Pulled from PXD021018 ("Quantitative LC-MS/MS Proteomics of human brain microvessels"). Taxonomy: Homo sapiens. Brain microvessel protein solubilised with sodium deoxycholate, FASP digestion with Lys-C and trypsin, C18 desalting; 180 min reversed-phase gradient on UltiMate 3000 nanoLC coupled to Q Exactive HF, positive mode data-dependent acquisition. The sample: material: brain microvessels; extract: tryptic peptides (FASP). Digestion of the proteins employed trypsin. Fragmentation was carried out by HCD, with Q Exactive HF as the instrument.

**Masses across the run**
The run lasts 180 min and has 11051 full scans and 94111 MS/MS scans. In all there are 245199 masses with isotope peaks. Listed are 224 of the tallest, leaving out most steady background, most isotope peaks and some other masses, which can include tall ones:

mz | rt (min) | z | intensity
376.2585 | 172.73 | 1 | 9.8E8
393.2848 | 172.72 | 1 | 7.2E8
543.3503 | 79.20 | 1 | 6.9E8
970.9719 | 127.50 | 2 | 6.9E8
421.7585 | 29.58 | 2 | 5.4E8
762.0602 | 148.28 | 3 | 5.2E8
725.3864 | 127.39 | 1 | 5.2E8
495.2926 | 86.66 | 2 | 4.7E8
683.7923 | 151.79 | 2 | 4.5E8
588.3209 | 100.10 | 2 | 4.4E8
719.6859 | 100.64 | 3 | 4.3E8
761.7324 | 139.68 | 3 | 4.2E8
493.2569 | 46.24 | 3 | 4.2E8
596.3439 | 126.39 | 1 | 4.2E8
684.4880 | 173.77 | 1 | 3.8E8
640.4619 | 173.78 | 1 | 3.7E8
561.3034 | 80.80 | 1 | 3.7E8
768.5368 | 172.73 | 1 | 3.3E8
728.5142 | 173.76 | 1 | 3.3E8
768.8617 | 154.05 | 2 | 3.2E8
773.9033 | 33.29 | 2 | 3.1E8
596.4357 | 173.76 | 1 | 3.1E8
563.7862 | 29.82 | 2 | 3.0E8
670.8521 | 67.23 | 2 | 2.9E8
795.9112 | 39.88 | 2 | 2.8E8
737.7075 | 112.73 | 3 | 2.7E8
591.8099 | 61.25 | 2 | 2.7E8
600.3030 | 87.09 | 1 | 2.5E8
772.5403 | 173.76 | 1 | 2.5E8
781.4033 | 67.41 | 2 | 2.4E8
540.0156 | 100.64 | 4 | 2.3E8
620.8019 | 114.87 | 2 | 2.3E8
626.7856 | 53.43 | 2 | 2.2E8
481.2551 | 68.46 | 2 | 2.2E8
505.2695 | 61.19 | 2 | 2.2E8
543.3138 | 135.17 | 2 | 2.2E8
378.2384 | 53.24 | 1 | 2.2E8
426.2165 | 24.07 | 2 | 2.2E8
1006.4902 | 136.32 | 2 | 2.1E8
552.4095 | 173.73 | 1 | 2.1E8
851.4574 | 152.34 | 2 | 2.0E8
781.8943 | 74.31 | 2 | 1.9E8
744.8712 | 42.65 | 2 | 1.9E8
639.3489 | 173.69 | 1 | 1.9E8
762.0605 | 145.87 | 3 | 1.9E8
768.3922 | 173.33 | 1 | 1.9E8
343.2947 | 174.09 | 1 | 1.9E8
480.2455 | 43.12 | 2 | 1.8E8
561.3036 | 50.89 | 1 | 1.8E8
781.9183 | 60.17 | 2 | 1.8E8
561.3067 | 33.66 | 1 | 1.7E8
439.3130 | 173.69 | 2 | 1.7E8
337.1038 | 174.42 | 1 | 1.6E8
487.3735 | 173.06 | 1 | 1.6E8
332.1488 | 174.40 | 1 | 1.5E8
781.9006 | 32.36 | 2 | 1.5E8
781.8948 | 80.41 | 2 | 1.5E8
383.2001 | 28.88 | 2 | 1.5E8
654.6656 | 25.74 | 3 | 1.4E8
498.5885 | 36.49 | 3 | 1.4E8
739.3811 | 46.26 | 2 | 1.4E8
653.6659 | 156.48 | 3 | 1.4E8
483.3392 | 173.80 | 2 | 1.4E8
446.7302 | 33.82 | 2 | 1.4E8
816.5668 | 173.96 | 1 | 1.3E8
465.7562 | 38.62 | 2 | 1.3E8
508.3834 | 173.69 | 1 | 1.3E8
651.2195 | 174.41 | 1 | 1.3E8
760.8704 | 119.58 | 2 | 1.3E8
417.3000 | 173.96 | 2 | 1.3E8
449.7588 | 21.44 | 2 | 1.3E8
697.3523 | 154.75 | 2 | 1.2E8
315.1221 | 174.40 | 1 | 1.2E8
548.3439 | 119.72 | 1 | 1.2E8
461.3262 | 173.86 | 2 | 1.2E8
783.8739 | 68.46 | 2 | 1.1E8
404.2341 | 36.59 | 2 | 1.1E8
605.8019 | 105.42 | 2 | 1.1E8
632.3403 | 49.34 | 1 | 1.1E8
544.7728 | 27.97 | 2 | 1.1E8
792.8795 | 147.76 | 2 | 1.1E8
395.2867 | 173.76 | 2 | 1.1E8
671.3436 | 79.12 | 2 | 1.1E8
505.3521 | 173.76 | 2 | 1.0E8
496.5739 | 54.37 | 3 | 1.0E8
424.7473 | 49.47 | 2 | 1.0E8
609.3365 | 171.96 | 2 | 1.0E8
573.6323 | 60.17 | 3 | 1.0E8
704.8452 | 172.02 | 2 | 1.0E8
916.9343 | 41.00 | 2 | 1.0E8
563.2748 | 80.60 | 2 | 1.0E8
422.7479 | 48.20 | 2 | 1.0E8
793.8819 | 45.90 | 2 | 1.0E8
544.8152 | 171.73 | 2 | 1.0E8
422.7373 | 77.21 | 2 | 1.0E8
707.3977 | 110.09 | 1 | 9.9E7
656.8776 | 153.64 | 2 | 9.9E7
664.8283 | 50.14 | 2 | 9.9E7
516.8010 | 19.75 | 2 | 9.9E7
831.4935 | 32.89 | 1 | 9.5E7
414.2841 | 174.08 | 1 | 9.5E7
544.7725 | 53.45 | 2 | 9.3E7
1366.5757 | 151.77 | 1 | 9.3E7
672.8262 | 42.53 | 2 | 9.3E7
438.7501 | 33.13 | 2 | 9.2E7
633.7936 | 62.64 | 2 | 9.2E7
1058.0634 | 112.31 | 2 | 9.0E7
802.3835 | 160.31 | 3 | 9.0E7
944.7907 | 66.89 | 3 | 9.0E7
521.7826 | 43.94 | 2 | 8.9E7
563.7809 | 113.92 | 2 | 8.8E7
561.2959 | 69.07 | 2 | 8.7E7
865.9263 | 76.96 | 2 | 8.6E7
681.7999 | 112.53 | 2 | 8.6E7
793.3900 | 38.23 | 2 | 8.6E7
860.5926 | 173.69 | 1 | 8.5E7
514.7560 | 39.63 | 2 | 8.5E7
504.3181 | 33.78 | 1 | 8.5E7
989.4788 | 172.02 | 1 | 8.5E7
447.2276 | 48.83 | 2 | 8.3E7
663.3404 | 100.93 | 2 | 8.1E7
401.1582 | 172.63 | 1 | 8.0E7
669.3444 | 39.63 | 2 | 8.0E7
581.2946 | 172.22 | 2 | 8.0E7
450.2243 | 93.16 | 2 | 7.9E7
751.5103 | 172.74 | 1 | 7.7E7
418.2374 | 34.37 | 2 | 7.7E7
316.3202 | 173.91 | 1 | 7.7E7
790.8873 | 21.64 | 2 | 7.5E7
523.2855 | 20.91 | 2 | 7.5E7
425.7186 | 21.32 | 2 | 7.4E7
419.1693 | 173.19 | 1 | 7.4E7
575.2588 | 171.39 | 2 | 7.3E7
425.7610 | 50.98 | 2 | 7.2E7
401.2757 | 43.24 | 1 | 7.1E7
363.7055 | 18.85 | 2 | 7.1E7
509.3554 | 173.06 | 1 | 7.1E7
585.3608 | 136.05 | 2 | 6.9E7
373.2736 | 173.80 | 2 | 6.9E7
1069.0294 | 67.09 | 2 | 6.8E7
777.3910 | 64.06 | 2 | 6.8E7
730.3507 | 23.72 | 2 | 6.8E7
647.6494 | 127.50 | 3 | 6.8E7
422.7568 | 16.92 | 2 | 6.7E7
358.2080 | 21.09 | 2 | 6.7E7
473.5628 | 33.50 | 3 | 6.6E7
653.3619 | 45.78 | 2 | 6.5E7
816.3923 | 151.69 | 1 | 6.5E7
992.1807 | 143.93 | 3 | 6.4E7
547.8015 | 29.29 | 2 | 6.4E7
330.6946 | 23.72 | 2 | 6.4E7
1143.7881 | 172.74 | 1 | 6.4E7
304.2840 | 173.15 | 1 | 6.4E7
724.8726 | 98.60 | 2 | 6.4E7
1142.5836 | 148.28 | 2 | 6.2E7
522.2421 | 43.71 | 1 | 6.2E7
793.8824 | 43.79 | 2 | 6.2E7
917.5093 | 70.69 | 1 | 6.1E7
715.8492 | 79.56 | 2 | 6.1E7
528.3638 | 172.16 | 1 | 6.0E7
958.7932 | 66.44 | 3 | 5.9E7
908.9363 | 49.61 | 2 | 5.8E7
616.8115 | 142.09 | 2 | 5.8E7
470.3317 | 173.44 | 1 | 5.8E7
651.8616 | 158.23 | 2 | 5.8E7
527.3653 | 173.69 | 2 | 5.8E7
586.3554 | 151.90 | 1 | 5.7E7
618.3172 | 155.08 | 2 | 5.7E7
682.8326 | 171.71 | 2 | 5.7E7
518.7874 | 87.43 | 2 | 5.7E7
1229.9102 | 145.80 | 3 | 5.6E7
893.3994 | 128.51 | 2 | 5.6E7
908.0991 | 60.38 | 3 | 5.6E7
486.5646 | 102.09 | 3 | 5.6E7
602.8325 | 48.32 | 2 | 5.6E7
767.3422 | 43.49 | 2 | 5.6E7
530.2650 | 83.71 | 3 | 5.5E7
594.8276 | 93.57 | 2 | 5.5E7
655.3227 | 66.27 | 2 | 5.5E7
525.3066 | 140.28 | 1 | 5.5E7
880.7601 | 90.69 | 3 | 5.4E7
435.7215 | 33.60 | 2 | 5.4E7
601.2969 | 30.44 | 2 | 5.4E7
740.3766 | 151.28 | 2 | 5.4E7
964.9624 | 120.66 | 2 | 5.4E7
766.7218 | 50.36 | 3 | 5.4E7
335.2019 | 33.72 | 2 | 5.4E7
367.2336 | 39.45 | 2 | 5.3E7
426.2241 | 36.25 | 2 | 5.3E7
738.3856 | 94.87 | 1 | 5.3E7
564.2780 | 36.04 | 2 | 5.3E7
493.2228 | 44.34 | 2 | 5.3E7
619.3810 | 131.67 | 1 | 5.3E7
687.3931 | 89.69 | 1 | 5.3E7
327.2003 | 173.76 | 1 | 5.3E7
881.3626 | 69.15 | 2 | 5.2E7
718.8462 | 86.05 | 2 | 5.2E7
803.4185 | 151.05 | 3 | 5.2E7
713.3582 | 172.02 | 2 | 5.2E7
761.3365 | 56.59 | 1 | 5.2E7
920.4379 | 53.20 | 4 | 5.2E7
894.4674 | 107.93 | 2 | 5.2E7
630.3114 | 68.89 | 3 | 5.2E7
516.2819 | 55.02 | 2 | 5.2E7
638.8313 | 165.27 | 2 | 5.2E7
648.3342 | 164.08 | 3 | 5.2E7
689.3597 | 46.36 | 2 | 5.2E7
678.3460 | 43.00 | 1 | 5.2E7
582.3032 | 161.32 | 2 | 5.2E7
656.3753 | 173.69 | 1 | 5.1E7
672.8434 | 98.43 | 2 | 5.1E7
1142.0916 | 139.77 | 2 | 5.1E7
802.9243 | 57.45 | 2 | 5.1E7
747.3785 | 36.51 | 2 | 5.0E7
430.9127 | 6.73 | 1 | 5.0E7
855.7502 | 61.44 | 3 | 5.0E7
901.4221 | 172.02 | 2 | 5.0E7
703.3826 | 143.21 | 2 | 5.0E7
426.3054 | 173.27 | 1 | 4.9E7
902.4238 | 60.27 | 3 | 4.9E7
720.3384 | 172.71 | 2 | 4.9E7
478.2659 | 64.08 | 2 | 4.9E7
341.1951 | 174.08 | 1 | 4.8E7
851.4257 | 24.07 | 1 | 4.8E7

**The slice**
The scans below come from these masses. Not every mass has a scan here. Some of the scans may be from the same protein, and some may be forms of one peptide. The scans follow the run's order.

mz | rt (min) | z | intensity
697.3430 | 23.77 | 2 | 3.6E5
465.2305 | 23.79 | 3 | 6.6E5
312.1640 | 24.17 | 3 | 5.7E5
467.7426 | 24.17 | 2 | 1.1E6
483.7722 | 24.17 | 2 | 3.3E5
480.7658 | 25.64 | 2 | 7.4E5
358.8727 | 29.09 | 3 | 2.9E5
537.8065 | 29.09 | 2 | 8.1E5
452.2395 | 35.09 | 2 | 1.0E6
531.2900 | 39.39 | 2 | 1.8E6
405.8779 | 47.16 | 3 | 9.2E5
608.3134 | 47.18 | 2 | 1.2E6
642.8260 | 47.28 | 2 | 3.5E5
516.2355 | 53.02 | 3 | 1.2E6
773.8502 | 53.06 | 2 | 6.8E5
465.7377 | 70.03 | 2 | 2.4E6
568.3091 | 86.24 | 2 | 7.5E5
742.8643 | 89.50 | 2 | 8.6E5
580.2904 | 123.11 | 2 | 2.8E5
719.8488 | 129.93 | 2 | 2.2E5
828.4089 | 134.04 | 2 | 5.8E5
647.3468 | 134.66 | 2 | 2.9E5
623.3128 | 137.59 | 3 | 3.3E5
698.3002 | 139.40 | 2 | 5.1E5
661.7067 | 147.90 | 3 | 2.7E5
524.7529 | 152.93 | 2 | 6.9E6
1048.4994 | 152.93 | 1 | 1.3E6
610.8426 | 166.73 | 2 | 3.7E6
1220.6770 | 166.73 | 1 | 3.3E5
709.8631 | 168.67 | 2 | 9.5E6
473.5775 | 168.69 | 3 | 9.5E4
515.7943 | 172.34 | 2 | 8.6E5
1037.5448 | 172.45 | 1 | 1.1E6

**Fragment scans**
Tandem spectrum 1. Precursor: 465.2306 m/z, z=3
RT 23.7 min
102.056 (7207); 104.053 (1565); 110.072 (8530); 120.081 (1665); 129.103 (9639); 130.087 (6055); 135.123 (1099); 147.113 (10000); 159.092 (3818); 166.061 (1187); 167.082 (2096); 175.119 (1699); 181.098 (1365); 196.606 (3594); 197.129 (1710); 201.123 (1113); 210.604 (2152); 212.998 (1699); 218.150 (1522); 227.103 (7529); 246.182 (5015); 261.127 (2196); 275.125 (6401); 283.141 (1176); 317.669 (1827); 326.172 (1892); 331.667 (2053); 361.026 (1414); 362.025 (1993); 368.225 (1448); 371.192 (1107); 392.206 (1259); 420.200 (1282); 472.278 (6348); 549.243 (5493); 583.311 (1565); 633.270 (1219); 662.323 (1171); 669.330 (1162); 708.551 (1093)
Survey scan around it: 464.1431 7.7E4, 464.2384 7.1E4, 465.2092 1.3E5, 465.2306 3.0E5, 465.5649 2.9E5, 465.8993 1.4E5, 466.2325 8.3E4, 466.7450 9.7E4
Likeliest peptide: PGQHELMEPEVK
Probability: 99%
Other possibilities: none found
Annotation: imm E (102.056); imm M (104.053); imm H (110.072); y1-H2O (129.103); y1-NH3 (130.087); y1 (147.113); b4^2 (210.604); int. EP (227.103); y2 (246.182); b5^2 (275.125); b3 (283.141); int. PEV (326.172); b6^2 (331.667); a4 (392.206); b4 (420.200); y4 (472.278); b5 (549.243); y5-H2O (583.311); b6 (662.323)

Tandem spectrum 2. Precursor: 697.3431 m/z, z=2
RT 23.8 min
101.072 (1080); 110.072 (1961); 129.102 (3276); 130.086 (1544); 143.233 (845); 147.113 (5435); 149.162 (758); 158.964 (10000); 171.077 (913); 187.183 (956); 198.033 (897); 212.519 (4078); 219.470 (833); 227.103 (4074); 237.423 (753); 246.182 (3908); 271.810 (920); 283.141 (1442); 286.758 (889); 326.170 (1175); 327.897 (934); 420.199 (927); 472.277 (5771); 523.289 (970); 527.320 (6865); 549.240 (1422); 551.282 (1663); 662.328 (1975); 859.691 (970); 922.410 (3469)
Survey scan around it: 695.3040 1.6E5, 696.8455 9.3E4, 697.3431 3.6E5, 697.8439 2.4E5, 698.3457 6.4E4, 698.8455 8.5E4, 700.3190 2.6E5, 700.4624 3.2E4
The same neutral mass as scan 1, at another charge and at about the same time. Recurring here: that scan's b3, b4, b5, b6, y1, y2 and y4.
Likeliest peptide: PGQHELMEPEVK
Probability: 99%
Other possibilities: none found
Annotation: imm Q (101.072); imm H (110.072); y1-H2O (129.102); y1-NH3 (130.086); y1 (147.113); y2 (246.182); b3 (283.141); int. PEV (326.170); b4 (420.199); y4 (472.277); b5 (549.240); b6 (662.328); b8 (922.410)

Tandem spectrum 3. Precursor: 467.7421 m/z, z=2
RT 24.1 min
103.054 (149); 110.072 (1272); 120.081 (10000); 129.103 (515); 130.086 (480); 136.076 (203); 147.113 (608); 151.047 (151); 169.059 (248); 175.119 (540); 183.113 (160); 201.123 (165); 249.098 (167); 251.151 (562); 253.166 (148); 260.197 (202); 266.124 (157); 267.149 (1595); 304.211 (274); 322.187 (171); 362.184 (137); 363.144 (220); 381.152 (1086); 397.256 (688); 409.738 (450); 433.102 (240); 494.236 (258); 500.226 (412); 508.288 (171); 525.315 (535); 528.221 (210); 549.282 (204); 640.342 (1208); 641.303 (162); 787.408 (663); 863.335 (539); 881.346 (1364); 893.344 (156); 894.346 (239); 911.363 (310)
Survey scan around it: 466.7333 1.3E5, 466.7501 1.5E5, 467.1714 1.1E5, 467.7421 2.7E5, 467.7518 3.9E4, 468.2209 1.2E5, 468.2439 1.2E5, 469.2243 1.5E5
Likeliest peptide: FFDQHLK
Probability: 99%
Other possibilities: none found
Annotation: imm H (110.072); imm F (120.081); y1-H2O (129.103); y1-NH3 (130.086); y1 (147.113); int. HL (251.151); y2 (260.197); int. QH (266.124); a2 (267.149); int. DQH (381.152); y3 (397.256); int. DQHL (494.236); y4-NH3 (508.288); y4 (525.315); int. FDQH (528.221); y5 (640.342); y6 (787.408)

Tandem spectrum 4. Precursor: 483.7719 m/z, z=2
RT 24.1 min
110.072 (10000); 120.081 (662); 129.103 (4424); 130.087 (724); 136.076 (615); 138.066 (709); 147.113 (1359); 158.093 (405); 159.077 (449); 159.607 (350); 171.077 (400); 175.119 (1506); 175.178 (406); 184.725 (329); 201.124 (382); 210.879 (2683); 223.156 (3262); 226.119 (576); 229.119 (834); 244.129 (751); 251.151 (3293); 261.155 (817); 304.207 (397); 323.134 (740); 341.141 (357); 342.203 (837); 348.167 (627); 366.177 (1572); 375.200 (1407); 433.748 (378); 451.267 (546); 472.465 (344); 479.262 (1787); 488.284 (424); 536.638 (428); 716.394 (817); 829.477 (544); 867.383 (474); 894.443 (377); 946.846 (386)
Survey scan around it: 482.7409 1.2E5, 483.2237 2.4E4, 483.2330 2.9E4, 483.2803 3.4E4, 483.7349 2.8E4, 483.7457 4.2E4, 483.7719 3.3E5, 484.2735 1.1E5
Likeliest peptide: HLDLLNNK
Probability: 99%
Other possibilities: none found
Annotation: imm H (110.072); y1-H2O (129.103); y1-NH3 (130.087); y1 (147.113); int. LD-CO (201.124); a2 (223.156); int. LD (229.119); y2-NH3 (244.129); b2 (251.151); y2 (261.155); int. LDL (342.203); b3-H2O (348.167); b3 (366.177); y3 (375.200); a4 (451.267); b4 (479.262); y4 (488.284); y6 (716.394); y7 (829.477)

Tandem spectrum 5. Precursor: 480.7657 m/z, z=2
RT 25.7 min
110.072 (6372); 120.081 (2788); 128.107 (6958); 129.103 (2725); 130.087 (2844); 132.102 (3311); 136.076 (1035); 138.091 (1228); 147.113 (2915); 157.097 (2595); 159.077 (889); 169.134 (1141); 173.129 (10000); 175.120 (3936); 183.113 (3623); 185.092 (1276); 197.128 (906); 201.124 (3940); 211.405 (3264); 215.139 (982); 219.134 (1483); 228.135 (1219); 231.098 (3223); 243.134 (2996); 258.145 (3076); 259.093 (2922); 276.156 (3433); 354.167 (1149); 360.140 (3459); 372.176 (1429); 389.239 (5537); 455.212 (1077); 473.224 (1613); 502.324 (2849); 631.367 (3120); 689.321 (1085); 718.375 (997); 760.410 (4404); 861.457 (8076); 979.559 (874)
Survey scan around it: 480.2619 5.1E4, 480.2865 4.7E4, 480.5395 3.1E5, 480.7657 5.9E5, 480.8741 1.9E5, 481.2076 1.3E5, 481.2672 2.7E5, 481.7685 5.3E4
Likeliest peptide: VTEEILEK
Probability: 99%
Other possibilities: none found
Annotation: y1-H2O (129.103); y1-NH3 (130.087); y1 (147.113); a2 (173.129); b2-H2O (183.113); b2 (201.124); int. EI-CO (215.139); int. TE (231.098); int. EI (243.134); y2-H2O (258.145); int. EE (259.093); y2 (276.156); int. EEI-H2O (354.167); int. TEE (360.140); int. EEI (372.176); y3 (389.239); int. TEEI (473.224); y4 (502.324); y5 (631.367); y6 (760.410); y7 (861.457)

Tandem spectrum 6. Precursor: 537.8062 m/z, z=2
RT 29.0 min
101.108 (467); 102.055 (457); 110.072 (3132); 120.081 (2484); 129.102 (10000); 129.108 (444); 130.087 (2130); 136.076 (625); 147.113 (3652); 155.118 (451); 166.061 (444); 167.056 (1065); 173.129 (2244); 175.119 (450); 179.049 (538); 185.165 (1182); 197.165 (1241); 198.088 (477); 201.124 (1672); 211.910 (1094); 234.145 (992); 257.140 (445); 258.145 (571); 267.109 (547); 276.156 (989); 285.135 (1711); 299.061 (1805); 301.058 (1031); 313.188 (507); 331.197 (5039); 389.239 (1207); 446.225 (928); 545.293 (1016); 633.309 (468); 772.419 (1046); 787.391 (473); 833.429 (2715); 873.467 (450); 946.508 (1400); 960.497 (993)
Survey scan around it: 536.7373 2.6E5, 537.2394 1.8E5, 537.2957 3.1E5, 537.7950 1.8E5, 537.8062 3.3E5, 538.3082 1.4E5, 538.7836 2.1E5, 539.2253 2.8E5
Likeliest peptide: KLTVEDLEK
Probability: 99%
Other possibilities: none found
Annotation: a1 (101.108); imm E (102.055); y1-H2O (129.102); y1-NH3 (130.087); y1 (147.113); y2-H2O (258.145); y2 (276.156); y3 (389.239); y5 (633.309); y7 (833.429); y8 (946.508)

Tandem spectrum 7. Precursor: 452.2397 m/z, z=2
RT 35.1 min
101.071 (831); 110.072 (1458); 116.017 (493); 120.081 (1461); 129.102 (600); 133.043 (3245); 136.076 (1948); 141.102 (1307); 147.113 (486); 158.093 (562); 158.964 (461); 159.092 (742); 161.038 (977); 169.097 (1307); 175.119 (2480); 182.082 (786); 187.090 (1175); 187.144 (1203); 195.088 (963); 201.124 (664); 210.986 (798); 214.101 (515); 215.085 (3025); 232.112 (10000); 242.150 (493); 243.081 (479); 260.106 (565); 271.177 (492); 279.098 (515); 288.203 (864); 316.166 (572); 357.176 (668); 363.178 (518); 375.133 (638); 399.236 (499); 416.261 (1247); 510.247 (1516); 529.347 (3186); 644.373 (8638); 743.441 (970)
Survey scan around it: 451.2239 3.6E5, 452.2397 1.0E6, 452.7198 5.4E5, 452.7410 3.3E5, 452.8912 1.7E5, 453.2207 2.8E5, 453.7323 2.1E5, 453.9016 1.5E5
Likeliest peptide: C(cam)VDLQLR
Probability: 99%
Other possibilities: none found
Annotation: imm Q (101.071); a1 (133.043); y1-NH3 (158.093); y1 (175.119); a2 (232.112); int. LQ (242.150); b2 (260.106); y2-NH3 (271.177); y2 (288.203); int. DLQ (357.176); b3 (375.133); y3-NH3 (399.236); y3 (416.261); y4 (529.347); y5 (644.373); y6 (743.441)

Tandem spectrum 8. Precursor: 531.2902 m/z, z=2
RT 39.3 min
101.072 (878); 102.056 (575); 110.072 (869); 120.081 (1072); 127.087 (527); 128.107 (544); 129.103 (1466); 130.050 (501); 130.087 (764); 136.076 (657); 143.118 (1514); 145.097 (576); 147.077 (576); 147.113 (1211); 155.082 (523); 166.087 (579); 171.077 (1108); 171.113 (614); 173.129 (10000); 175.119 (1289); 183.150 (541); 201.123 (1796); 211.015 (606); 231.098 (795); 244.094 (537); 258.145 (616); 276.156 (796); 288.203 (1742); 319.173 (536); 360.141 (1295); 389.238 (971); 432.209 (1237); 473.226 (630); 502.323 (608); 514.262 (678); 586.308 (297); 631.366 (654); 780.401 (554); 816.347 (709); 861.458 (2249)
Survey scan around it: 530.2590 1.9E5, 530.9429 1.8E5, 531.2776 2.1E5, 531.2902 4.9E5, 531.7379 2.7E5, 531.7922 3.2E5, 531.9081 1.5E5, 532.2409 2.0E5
Relative to scan 5, the neutral mass is about 101.05 Da heavier. Recurring here: scan 5's y1, y2, y3, y4, y5 and y7.
Likeliest peptide: TVTEEILEK
Probability: 99%
Other possibilities: none found
Annotation: imm E (102.056); y1-H2O (129.103); y1-NH3 (130.087); y1 (147.113); a2 (173.129); b2 (201.123); int. TE (231.098); y2-H2O (258.145); y2 (276.156); int. TEE (360.141); y3 (389.238); int. TEEI (473.226); y4 (502.323); y5 (631.366); y7 (861.458)

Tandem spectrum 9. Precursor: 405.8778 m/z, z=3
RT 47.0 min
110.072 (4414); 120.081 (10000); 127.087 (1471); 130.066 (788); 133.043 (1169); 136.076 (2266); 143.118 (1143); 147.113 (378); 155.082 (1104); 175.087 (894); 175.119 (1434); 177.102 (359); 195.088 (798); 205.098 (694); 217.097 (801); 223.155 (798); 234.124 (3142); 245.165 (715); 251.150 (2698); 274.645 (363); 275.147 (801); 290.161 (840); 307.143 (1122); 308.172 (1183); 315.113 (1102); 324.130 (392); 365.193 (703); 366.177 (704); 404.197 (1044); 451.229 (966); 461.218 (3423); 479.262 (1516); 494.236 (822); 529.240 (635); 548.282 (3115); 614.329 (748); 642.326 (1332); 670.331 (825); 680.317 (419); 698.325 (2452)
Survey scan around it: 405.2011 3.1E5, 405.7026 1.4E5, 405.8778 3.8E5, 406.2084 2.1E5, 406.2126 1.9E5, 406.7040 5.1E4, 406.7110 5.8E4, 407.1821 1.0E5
Likeliest peptide: LHLDYIGPC(cam)K
Probability: 99%
Other possibilities: none found
Annotation: imm H (110.072); imm C(cam) (133.043); imm Y (136.076); y1 (147.113); a2 (223.155); b2 (251.150); y2 (307.143); int. GPC(cam) (315.113); int. HLD (366.177); y3 (404.197); y4 (461.218); b4 (479.262); int. HLDY (529.240); a5 (614.329); b5 (642.326)

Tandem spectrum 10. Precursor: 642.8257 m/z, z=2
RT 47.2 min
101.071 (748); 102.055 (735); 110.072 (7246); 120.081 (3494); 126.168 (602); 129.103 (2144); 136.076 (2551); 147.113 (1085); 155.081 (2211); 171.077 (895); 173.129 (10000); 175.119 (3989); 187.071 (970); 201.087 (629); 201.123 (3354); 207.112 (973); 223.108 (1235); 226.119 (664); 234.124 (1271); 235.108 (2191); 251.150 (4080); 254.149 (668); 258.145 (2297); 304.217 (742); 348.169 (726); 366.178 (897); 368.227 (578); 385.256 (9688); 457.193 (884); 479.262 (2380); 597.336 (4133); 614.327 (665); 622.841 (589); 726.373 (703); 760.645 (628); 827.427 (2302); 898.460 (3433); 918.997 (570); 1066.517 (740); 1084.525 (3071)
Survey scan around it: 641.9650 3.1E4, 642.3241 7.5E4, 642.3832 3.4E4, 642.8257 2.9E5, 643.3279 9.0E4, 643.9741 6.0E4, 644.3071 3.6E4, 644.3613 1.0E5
Likeliest peptide: SLGEATEPDPLR
Probability: 99%
Other possibilities: none found
Annotation: imm E (102.055); a2 (173.129); y1 (175.119); int. GE (187.071); int. EA (201.087); b2 (201.123); b3 (258.145); y3-NH3 (368.227); y3 (385.256); y5 (597.336); y6 (726.373); y7 (827.427); y8 (898.460); y10-H2O (1066.517); y10 (1084.525)

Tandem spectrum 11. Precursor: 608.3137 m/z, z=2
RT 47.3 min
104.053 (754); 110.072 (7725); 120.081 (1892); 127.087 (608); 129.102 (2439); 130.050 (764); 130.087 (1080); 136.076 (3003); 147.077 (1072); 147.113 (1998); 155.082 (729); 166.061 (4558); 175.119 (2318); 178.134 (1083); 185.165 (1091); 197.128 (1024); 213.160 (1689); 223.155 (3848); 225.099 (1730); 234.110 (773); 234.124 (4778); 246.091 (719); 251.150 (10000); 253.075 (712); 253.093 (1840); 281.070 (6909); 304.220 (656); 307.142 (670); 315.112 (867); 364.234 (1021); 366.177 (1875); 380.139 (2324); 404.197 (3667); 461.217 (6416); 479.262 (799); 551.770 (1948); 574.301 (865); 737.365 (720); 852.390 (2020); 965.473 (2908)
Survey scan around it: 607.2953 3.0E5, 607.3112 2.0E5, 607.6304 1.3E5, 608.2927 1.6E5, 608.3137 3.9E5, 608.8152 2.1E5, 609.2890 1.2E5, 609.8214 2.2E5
Same neutral mass as scan 9, in a different charge state and at about the same time. Shared peaks include scan 9's b2, b4, y1, y2, y3 and y4.
Likeliest peptide: LHLDYIGPC(cam)K
Probability: 99%
Other possibilities: none found
Annotation: imm H (110.072); int. GP-CO (127.087); y1-H2O (129.102); y1-NH3 (130.087); imm Y (136.076); y1 (147.113); int. GP (155.082); a2 (223.155); b2 (251.150); y2 (307.142); int. GPC(cam) (315.112); b3 (364.234); int. HLD (366.177); y3 (404.197); y4 (461.217); b4 (479.262); y9^2 (551.770); y5 (574.301); y6 (737.365); y7 (852.390); y8 (965.473)

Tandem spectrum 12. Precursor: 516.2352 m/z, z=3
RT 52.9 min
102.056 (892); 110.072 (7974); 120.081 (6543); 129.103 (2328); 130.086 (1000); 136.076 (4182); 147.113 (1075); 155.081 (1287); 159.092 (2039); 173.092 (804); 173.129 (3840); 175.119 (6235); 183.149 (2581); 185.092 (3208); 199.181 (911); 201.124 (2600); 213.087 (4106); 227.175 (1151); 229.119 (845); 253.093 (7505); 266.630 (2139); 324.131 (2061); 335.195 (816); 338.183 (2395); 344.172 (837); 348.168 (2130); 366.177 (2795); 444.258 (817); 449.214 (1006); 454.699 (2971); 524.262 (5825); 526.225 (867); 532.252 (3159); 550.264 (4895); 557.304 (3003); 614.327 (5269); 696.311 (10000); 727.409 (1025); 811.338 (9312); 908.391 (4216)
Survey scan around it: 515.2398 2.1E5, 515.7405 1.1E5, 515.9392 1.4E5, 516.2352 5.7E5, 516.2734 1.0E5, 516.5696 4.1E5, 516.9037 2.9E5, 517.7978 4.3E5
Likeliest peptide: HDITTAPDGDYWR
Probability: 99%
Other possibilities: none found
Annotation: imm H (110.072); imm Y (136.076); int. TA-H2O (155.081); imm W (159.092); int. TA (173.092); y1 (175.119); int. PD-CO (185.092); int. DI-CO (201.124); int. PD (213.087); int. DI (229.119); b2 (253.093); a3 (338.183); y2-NH3 (344.172); b3-H2O (348.168); b3 (366.177); b4-H2O (449.214); y7^2 (454.699); y3 (524.262); b5-H2O (550.264); y5 (696.311); y6 (811.338); y7 (908.391)

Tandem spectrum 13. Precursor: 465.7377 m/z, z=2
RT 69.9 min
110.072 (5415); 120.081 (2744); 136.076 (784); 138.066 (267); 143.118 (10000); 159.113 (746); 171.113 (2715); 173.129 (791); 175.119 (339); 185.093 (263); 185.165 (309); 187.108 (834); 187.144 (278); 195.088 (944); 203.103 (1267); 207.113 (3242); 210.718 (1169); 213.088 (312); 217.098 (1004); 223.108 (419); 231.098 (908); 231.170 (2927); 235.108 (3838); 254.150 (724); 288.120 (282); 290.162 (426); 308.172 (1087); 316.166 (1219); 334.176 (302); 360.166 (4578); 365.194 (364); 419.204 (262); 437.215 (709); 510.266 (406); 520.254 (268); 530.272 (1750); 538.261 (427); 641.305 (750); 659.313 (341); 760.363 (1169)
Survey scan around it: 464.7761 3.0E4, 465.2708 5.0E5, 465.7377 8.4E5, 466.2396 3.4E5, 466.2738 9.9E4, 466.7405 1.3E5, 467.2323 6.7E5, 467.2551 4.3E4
Likeliest peptide: GLTEGLHGF
Probability: 99%
Other possibilities: none found
Annotation: imm H (110.072); imm F (120.081); a2 (143.118); b2 (171.113); int. HG (195.088); int. TE-CO (203.103); int. TE-H2O (213.088); y2 (223.108); int. TE (231.098); b3-H2O (254.150); int. TEG (288.120); int. GLH (308.172); y3 (360.166); int. GLHG (365.194); int. EGLH (437.215); y5 (530.272); y6-H2O (641.305); y6 (659.313); y7 (760.363)

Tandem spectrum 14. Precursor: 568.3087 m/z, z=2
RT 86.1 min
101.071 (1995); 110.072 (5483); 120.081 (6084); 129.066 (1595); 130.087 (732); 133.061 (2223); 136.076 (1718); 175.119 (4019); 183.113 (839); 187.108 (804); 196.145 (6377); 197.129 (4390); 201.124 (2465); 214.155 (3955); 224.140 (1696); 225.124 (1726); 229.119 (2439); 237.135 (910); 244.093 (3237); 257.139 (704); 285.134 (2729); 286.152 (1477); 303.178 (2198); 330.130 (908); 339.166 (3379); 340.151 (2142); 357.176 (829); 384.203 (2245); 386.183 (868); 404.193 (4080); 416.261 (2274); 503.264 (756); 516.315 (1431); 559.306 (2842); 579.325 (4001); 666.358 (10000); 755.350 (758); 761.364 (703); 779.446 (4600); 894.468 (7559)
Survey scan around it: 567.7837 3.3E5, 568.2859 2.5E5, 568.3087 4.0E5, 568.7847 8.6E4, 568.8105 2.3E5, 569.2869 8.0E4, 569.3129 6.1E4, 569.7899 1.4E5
Likeliest peptide: QLDLSYLQR
Probability: 99%
Other possibilities: none found
Annotation: a1 (101.071); imm Y (136.076); y1 (175.119); int. LS-H2O (183.113); int. LS (201.124); a2 (214.155); b2-H2O (224.140); b2-NH3 (225.124); int. LD (229.119); y2-NH3 (286.152); y2 (303.178); b3-H2O (339.166); b3-NH3 (340.151); b3 (357.176); y3 (416.261); parent-H2O^2 (559.306); y4 (579.325); y5 (666.358); y6 (779.446); y7 (894.468)

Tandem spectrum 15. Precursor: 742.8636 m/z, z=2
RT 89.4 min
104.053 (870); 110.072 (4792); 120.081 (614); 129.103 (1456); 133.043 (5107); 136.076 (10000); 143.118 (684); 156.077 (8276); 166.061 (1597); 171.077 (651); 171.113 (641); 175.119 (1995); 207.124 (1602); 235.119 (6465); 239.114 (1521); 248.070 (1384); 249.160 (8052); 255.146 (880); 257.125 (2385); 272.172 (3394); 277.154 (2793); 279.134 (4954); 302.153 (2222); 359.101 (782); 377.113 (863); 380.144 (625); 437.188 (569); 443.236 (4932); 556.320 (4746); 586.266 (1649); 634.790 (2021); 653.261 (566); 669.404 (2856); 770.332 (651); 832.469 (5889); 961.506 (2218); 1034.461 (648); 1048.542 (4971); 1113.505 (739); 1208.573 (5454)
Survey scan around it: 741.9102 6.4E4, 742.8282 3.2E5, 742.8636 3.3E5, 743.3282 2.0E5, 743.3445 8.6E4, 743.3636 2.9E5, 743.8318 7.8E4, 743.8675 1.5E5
Likeliest peptide: YLC(cam)SEYLLGNPR
Probability: 99%
Other possibilities: none found
Annotation: imm C(cam) (133.043); imm Y (136.076); int. LG-CO (143.118); int. LG (171.113); y1 (175.119); int. C(cam)S (248.070); a2 (249.160); y2-NH3 (255.146); y2 (272.172); b2 (277.154); int. C(cam)SE-H2O (359.101); int. C(cam)SE (377.113); int. SEY (380.144); b3 (437.188); y4 (443.236); y5 (556.320); b5 (653.261); y6 (669.404); y7 (832.469); y8 (961.506); y9 (1048.542); y10 (1208.573)

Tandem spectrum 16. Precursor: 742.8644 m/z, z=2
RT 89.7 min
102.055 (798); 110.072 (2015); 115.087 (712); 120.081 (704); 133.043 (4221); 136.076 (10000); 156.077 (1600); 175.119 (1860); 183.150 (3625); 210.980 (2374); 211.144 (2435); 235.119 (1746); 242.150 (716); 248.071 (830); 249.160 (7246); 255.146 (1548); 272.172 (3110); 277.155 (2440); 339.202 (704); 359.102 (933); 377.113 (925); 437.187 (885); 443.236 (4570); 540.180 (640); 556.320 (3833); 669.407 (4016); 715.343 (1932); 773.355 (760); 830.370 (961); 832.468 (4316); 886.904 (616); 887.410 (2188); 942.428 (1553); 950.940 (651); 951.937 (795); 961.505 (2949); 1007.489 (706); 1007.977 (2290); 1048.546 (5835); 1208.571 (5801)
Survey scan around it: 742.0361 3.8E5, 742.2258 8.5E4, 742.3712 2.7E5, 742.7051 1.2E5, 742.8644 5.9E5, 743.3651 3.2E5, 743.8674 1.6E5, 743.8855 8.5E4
Same precursor as scan 15 and at about the same time. The peaks in common include scan 15's y2, y4, y5, y6, y7, y8, y9 and y10.
Likeliest peptide: YLC(cam)SEYLLGNPR
Probability: 99%
Other possibilities: none found
Annotation: imm E (102.055); imm C(cam) (133.043); imm Y (136.076); y1 (175.119); int. C(cam)S (248.071); a2 (249.160); y2-NH3 (255.146); y2 (272.172); b2 (277.155); int. C(cam)SE-H2O (359.102); int. C(cam)SE (377.113); b3 (437.187); y4 (443.236); int. C(cam)SEY (540.180); y5 (556.320); y6 (669.407); y7 (832.468); y8 (961.505); y9 (1048.546); y10 (1208.571)

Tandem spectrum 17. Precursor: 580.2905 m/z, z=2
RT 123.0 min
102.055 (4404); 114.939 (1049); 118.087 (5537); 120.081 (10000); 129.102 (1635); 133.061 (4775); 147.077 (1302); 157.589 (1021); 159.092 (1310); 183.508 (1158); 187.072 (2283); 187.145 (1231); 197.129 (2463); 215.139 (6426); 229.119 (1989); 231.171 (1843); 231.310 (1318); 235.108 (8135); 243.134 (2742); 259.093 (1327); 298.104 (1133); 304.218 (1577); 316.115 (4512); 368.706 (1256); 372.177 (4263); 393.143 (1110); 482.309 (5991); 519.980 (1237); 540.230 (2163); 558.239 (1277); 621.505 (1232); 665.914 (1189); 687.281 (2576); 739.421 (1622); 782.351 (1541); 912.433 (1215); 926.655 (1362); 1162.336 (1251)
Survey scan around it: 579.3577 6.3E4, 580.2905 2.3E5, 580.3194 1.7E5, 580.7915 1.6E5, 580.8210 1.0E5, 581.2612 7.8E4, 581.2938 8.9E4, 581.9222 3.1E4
Likeliest peptide: EIEGEEIEIV
Probability: 99%
Other possibilities: none found
Annotation: a1 (102.055); y1 (118.087); a2 (215.139); y2 (231.171); b2 (243.134); int. EGE-H2O (298.104); int. EGE (316.115); b3 (372.177); b5-H2O (540.230); b5 (558.239); b6 (687.281); b7-H2O (782.351)

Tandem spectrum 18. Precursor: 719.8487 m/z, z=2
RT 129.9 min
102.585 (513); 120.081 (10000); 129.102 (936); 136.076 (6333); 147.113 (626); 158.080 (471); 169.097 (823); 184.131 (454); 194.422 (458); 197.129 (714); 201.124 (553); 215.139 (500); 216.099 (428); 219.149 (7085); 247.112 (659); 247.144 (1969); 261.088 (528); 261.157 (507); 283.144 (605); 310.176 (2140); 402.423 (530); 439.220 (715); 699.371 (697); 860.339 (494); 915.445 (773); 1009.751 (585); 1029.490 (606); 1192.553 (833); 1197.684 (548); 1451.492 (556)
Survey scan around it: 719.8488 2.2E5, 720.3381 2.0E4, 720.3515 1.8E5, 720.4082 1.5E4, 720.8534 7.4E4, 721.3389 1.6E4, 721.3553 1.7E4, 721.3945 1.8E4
Likeliest peptide: VFYNTDLFEYK
Probability: 99%
Other possibilities: none found
Annotation: imm F (120.081); y1-H2O (129.102); imm Y (136.076); y1 (147.113); int. NT (216.099); a2 (219.149); b2 (247.144); y2 (310.176); y3 (439.220); y5 (699.371); y7 (915.445); y8 (1029.490); y9 (1192.553)

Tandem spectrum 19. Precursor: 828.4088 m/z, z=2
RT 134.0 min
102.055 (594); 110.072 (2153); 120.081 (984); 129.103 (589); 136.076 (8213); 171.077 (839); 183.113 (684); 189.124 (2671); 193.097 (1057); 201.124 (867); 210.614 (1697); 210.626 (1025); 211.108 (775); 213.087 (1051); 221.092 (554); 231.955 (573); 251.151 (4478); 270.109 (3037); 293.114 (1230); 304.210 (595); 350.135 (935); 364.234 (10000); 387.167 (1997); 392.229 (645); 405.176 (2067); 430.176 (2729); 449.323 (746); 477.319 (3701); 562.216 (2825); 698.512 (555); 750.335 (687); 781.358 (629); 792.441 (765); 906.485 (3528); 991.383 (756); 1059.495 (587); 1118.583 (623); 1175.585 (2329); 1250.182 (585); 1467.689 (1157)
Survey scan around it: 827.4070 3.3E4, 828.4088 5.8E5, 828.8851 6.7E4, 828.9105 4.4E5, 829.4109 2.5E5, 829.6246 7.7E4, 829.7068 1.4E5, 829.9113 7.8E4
Likeliest peptide: IHLLPSMNPDGYEVA
Probability: 98%
Other possibilities: none found
Annotation: imm E (102.055); imm H (110.072); imm Y (136.076); y2 (189.124); int. GY-CO (193.097); int. PD (213.087); int. GY (221.092); b2 (251.151); int. PDG (270.109); int. YE (293.114); int. GYE (350.135); b3 (364.234); int. PSMN (430.176); a4 (449.323); b4 (477.319); int. PDGYE (562.216); y7 (750.335); b7 (792.441); b8 (906.485); b10 (1118.583); b11 (1175.585); b13 (1467.689)

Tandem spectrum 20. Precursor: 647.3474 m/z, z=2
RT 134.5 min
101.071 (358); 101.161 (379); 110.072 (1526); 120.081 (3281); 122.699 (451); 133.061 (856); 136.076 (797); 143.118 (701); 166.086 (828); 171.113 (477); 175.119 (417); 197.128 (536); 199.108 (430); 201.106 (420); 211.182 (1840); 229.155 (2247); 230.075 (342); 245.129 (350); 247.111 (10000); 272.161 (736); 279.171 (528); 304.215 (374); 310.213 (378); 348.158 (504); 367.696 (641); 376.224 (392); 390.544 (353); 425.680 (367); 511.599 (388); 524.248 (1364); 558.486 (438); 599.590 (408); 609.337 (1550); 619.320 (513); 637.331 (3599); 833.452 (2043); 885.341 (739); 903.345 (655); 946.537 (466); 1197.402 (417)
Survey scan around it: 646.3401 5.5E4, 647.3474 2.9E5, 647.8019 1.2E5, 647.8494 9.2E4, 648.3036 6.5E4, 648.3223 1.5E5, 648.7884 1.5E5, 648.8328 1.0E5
Likeliest peptide: HSEGLLPVITPM
Probability: 99%
Other possibilities: none found
Annotation: imm H (110.072); int. GL-CO (143.118); int. GL (171.113); int. PV (197.128); int. TP (199.108); y2 (247.111); int. LPV (310.213); y3 (348.158); b7^2 (367.696); b5 (524.248); a6 (609.337); b6-H2O (619.320); b6 (637.331); b8 (833.452); b9 (946.537)

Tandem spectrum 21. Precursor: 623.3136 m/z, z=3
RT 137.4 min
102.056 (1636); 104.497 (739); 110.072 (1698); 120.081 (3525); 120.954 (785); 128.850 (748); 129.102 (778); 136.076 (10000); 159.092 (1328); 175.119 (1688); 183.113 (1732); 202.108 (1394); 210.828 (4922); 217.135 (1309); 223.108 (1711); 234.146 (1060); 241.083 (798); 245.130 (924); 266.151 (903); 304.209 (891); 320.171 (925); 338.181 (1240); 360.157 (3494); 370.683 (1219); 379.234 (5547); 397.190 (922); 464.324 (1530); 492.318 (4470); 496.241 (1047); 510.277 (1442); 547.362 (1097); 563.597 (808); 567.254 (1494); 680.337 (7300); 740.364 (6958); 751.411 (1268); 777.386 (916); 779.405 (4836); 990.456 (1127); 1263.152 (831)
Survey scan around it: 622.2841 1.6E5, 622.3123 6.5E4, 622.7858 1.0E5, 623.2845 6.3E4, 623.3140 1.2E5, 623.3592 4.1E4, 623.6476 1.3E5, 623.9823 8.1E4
Likeliest peptide: SLHGGDLVVSYPFDFSK
Probability: 99%
Other possibilities: none found
Annotation: imm H (110.072); imm F (120.081); y1-H2O (129.102); imm Y (136.076); b2-H2O (183.113); int. PF-CO (217.135); y2 (234.146); int. PF (245.130); b3-H2O (320.171); b3 (338.181); int. PFD (360.157); y6^2 (370.683); y4 (496.241); b6 (567.254); b7 (680.337); y6 (740.364); a8 (751.411); b8 (779.405); y8 (990.456)

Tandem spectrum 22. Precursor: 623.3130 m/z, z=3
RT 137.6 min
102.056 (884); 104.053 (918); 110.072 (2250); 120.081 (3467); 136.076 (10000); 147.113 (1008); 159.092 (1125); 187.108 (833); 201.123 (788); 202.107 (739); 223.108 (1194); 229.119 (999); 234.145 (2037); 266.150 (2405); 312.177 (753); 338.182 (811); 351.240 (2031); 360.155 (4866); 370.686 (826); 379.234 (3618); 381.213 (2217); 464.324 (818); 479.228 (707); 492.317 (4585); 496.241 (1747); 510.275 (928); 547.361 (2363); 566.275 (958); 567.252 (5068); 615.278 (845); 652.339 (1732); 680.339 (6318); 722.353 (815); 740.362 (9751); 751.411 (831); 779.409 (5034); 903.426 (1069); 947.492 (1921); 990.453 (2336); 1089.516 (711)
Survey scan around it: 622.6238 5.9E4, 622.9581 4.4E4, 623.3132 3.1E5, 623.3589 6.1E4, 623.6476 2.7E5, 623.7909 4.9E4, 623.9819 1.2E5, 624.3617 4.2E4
Same precursor as scan 21 and at about the same time. Recurring here: that scan's b6, b7, b8, y2, y4, y6, y6^2 and y8.
Likeliest peptide: SLHGGDLVVSYPFDFSK
Probability: 99%
Other possibilities: none found
Annotation: imm H (110.072); imm F (120.081); imm Y (136.076); y1 (147.113); int. VS (187.108); b2 (201.123); int. DL (229.119); y2 (234.145); b3 (338.182); int. PFD (360.155); y6^2 (370.686); y3 (381.213); y4 (496.241); b6 (567.252); a7 (652.339); b7 (680.339); y6-H2O (722.353); y6 (740.362); a8 (751.411); b8 (779.409); y7 (903.426); b10-H2O (947.492); y8 (990.453); y9 (1089.516)

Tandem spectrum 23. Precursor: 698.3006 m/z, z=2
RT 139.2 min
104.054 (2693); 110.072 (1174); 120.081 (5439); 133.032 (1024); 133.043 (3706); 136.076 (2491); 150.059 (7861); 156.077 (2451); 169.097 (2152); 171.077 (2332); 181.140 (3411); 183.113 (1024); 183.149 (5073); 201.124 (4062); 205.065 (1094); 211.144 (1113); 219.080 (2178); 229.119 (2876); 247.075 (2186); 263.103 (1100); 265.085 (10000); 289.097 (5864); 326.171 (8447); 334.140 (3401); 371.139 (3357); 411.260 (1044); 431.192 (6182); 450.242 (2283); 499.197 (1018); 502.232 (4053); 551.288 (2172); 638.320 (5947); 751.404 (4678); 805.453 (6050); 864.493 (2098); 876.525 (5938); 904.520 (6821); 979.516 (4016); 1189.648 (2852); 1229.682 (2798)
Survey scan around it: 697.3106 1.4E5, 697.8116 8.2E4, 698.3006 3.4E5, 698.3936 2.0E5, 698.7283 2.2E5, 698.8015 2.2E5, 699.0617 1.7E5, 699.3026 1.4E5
Likeliest peptide: EVC(cam)QPAFDAIDM
Probability: 75%
Other possibilities: none found
Annotation: imm M (104.054); imm F (120.081); imm C(cam) (133.043); y1 (150.059); a2 (201.124); b2 (229.119); y2-H2O (247.075); y2 (265.085); int. AFD (334.140); b3-H2O (371.139); y4-H2O (431.192); b4-H2O (499.197); int. PAFDA (502.232)

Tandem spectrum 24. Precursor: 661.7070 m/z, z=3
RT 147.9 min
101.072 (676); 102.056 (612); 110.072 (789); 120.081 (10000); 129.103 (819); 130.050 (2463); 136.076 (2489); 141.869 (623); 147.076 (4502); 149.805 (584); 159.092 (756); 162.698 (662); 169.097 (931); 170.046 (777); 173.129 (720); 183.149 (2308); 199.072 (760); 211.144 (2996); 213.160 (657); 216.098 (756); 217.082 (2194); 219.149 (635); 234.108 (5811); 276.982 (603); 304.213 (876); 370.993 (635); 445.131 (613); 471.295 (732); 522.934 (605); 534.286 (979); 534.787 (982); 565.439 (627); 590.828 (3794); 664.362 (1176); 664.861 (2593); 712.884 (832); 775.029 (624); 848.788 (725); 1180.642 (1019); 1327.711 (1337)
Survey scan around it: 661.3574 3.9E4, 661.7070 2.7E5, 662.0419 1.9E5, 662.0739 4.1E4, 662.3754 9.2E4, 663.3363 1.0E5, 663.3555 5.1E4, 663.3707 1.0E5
Likeliest peptide: LLHYRPSAELFPIIVSQ
Probability: 90%
Other possibilities: none found
Annotation: imm Q (101.072); imm E (102.056); imm H (110.072); imm F (120.081); y1-NH3 (130.050); imm Y (136.076); y1 (147.076); int. PI-CO (183.149); int. PI (211.144); int. IV (213.160); y2-H2O (216.098); y2-NH3 (217.082); y2 (234.108); int. LFPI (471.295); b9^2 (534.286); b9^2 isotope (534.787); b10^2 (590.828); b11^2 (664.362); b12^2 (712.884); b10 (1180.642); b11 (1327.711)

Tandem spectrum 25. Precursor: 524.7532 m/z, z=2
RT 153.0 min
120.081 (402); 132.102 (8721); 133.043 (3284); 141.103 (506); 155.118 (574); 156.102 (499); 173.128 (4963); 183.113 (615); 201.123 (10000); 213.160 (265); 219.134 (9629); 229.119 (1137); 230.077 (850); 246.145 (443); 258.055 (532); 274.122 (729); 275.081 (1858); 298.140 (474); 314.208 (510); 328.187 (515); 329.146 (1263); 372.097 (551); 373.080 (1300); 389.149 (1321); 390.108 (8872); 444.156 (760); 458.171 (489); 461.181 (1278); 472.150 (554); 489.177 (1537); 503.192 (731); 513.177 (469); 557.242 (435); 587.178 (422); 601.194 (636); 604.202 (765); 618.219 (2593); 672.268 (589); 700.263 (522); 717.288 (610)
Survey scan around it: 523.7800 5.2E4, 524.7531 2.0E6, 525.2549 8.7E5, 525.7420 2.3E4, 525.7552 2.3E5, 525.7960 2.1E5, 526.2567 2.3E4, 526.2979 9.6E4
Likeliest peptide: DIC(cam)NDVLSL
Probability: 99%
Other possibilities: none found
Annotation: y1 (132.102); imm C(cam) (133.043); a2 (201.123); int. VL (213.160); y2 (219.134); b2 (229.119); int. ND (230.077); int. IC(cam) (274.122); int. C(cam)N (275.081); y3-H2O (314.208); int. DVL (328.187); int. NDV (329.146); b3 (389.149); int. C(cam)ND (390.108); int. C(cam)NDV (489.177); b4 (503.192); b5-NH3 (601.194); b5 (618.219); b6-NH3 (700.263); b6 (717.288)

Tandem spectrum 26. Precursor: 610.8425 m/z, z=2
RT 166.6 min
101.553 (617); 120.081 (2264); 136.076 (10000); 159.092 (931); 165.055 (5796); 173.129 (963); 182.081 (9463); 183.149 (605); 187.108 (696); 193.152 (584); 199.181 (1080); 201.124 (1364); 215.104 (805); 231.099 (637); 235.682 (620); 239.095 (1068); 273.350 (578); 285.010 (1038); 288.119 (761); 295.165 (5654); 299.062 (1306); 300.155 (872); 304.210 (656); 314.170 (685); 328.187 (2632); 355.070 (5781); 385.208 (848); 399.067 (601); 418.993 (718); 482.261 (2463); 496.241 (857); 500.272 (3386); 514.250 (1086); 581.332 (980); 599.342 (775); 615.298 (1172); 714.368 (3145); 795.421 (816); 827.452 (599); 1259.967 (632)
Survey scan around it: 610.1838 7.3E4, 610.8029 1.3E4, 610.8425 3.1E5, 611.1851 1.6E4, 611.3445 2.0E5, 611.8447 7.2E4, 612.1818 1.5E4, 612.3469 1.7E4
Likeliest peptide: VTEGLVDVILY
Probability: 99%
Other possibilities: none found
Annotation: imm Y (136.076); a2 (173.129); y1 (182.081); int. VD-CO (187.108); b2 (201.124); int. VD (215.104); int. TE (231.099); int. TEG (288.119); y2 (295.165); int. EGL (300.155); int. VDV (314.170); int. LVD (328.187); int. GLVD (385.208); b5-H2O (482.261); b5 (500.272); b6-H2O (581.332); b6 (599.342); b7 (714.368); b8-H2O (795.421)

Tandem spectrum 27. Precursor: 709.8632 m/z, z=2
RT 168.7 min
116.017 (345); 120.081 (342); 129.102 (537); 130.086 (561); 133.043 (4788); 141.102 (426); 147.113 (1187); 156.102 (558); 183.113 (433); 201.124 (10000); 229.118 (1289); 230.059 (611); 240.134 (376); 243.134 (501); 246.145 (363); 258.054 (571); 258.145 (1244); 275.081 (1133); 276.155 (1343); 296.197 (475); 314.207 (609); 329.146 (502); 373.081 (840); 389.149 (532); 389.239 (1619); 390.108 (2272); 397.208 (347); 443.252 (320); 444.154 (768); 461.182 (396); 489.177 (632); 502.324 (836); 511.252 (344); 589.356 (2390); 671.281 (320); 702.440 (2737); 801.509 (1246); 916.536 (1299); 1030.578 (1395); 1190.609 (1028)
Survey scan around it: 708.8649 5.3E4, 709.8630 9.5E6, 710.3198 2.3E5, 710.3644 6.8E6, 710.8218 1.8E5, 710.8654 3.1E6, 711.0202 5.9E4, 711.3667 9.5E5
Against scan 25, this peptide measures about 370.22 Da heavier. Recurring here: scan 25's b2 and b3. Moved by the same mass: that scan's y1 to 502.324 (y4 here), y2 to 589.356 (y5 here).
Likeliest peptide: DIC(cam)NDVLSLLEK
Probability: 99%
Other possibilities: none found
Annotation: y1-H2O (129.102); y1-NH3 (130.086); imm C(cam) (133.043); y1 (147.113); a2 (201.124); b2 (229.118); int. LE (243.134); y2-H2O (258.145); int. C(cam)N (275.081); y2 (276.155); int. LSL-H2O (296.197); int. LSL (314.207); int. NDV (329.146); b3 (389.149); y3 (389.239); int. C(cam)ND (390.108); int. SLLE (443.252); int. C(cam)NDV (489.177); y4 (502.324); y5 (589.356); y6 (702.440); y7 (801.509); y8 (916.536); y9 (1030.578); y10 (1190.609)

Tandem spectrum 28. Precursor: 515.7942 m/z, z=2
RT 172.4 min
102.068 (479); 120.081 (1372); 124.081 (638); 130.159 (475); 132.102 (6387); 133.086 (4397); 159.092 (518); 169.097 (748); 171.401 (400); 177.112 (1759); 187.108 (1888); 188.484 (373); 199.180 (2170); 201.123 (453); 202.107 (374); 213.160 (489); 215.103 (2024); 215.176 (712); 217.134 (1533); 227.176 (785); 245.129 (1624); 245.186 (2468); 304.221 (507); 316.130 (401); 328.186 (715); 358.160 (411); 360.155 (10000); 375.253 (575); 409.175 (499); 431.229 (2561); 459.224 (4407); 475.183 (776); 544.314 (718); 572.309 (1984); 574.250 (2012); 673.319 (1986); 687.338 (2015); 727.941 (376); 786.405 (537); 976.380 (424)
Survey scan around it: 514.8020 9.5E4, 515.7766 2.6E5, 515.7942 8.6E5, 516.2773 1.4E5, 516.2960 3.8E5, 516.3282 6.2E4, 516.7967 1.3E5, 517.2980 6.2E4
Likeliest peptide: VDPFDVLIL
Probability: 99%
Other possibilities: none found
Annotation: imm F (120.081); y1 (132.102); a2 (187.108); b2 (215.103); y2-H2O (227.176); y2 (245.186); int. DVL (328.186); int. DPF (360.155); a4 (431.229); b4 (459.224); int. DPFD (475.183); int. PFDVL (572.309); b5 (574.250); b6 (673.319); b7 (786.405)

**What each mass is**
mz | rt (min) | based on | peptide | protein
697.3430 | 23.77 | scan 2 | PGQHELMEPEVK | CPZ
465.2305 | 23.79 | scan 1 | PGQHELMEPEVK | CPZ
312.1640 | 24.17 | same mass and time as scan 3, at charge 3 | FFDQHLK | MGAT1
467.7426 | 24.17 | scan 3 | FFDQHLK | MGAT1
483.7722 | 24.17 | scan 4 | HLDLLNNK | LRRC59
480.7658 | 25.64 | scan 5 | VTEEILEK | HNRNPR (or a close relative)
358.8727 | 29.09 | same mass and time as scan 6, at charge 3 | KLTVEDLEK | MAPRE1
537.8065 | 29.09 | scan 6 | KLTVEDLEK | MAPRE1
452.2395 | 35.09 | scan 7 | C(cam)VDLQLR | CPZ
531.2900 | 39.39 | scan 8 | TVTEEILEK | HNRNPR (or a close relative)
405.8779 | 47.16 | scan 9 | LHLDYIGPC(cam)K | SPARC
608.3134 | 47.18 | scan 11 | LHLDYIGPC(cam)K | SPARC
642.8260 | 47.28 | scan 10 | SLGEATEPDPLR | CPZ
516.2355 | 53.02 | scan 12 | HDITTAPDGDYWR | CPZ
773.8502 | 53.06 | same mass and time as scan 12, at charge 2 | HDITTAPDGDYWR | CPZ
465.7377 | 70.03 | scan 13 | GLTEGLHGF | SOD1
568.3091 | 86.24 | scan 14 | QLDLSYLQR | MGAT1
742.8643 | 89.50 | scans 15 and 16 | YLC(cam)SEYLLGNPR | CPZ
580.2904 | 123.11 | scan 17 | EIEGEEIEIV | HNRNPR
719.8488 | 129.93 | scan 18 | VFYNTDLFEYK | SV2A
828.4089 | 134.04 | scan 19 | IHLLPSMNPDGYEVA | CPZ (or a close relative)
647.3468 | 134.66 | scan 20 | HSEGLLPVITPM | SLC38A3
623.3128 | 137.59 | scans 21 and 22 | SLHGGDLVVSYPFDFSK | CPZ
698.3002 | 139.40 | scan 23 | EVC(cam)QPAFDAIDM (uncertain) | CPZ, if the peptide is right
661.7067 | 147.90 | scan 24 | LLHYRPSAELFPIIVSQ | MGAT1
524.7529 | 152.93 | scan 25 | DIC(cam)NDVLSL | YWHAZ
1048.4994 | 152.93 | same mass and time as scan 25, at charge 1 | DIC(cam)NDVLSL | YWHAZ
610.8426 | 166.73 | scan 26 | VTEGLVDVILY | HNRNPR
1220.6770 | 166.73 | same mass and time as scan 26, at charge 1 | VTEGLVDVILY | HNRNPR
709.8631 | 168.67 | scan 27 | DIC(cam)NDVLSLLEK | YWHAZ
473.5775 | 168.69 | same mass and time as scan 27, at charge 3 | DIC(cam)NDVLSLLEK | YWHAZ
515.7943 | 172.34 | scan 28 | VDPFDVLIL | SLC38A3
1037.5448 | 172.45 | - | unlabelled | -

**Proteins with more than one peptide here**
- Scans 1, 2, 7, 10, 12, 15, 16, 19, 21 and 22: 7 peptides of Carboxypeptidase Z (CPZ, Q66K79). These scans cover residues 43-49, 231-242, 264-275, 285-299, 378-394, 530-542 and 609-620 of its 652 residues. 1 of the peptides could also come from a close relative. Scan 23 may belong here too.
- Scans 3, 14 and 24: 3 peptides of Alpha-1,3-mannosyl-glycoprotein 2-beta-N-acetylglucosaminyltransferase (MGAT1, P26572). These scans cover residues 125-141, 324-330 and 343-351 of its 445 residues.
- Scans 5, 8, 17 and 26: 4 peptides of Heterogeneous nuclear ribonucleoprotein R (HNRNPR, O43390). These scans cover residues 269-279, 351-359 and 398-407 of its 633 residues. 2 of the peptides could also come from a close relative.
- Scans 20 and 28: 2 peptides of Sodium-coupled neutral amino acid transporter 3 (SLC38A3, Q99624). These scans cover residues 18-29 and 359-367 of its 504 residues.
- Scans 25 and 27: 2 peptides of 14-3-3 protein zeta/delta (YWHAZ, P63104). These scans cover residues 92-103 of its 245 residues.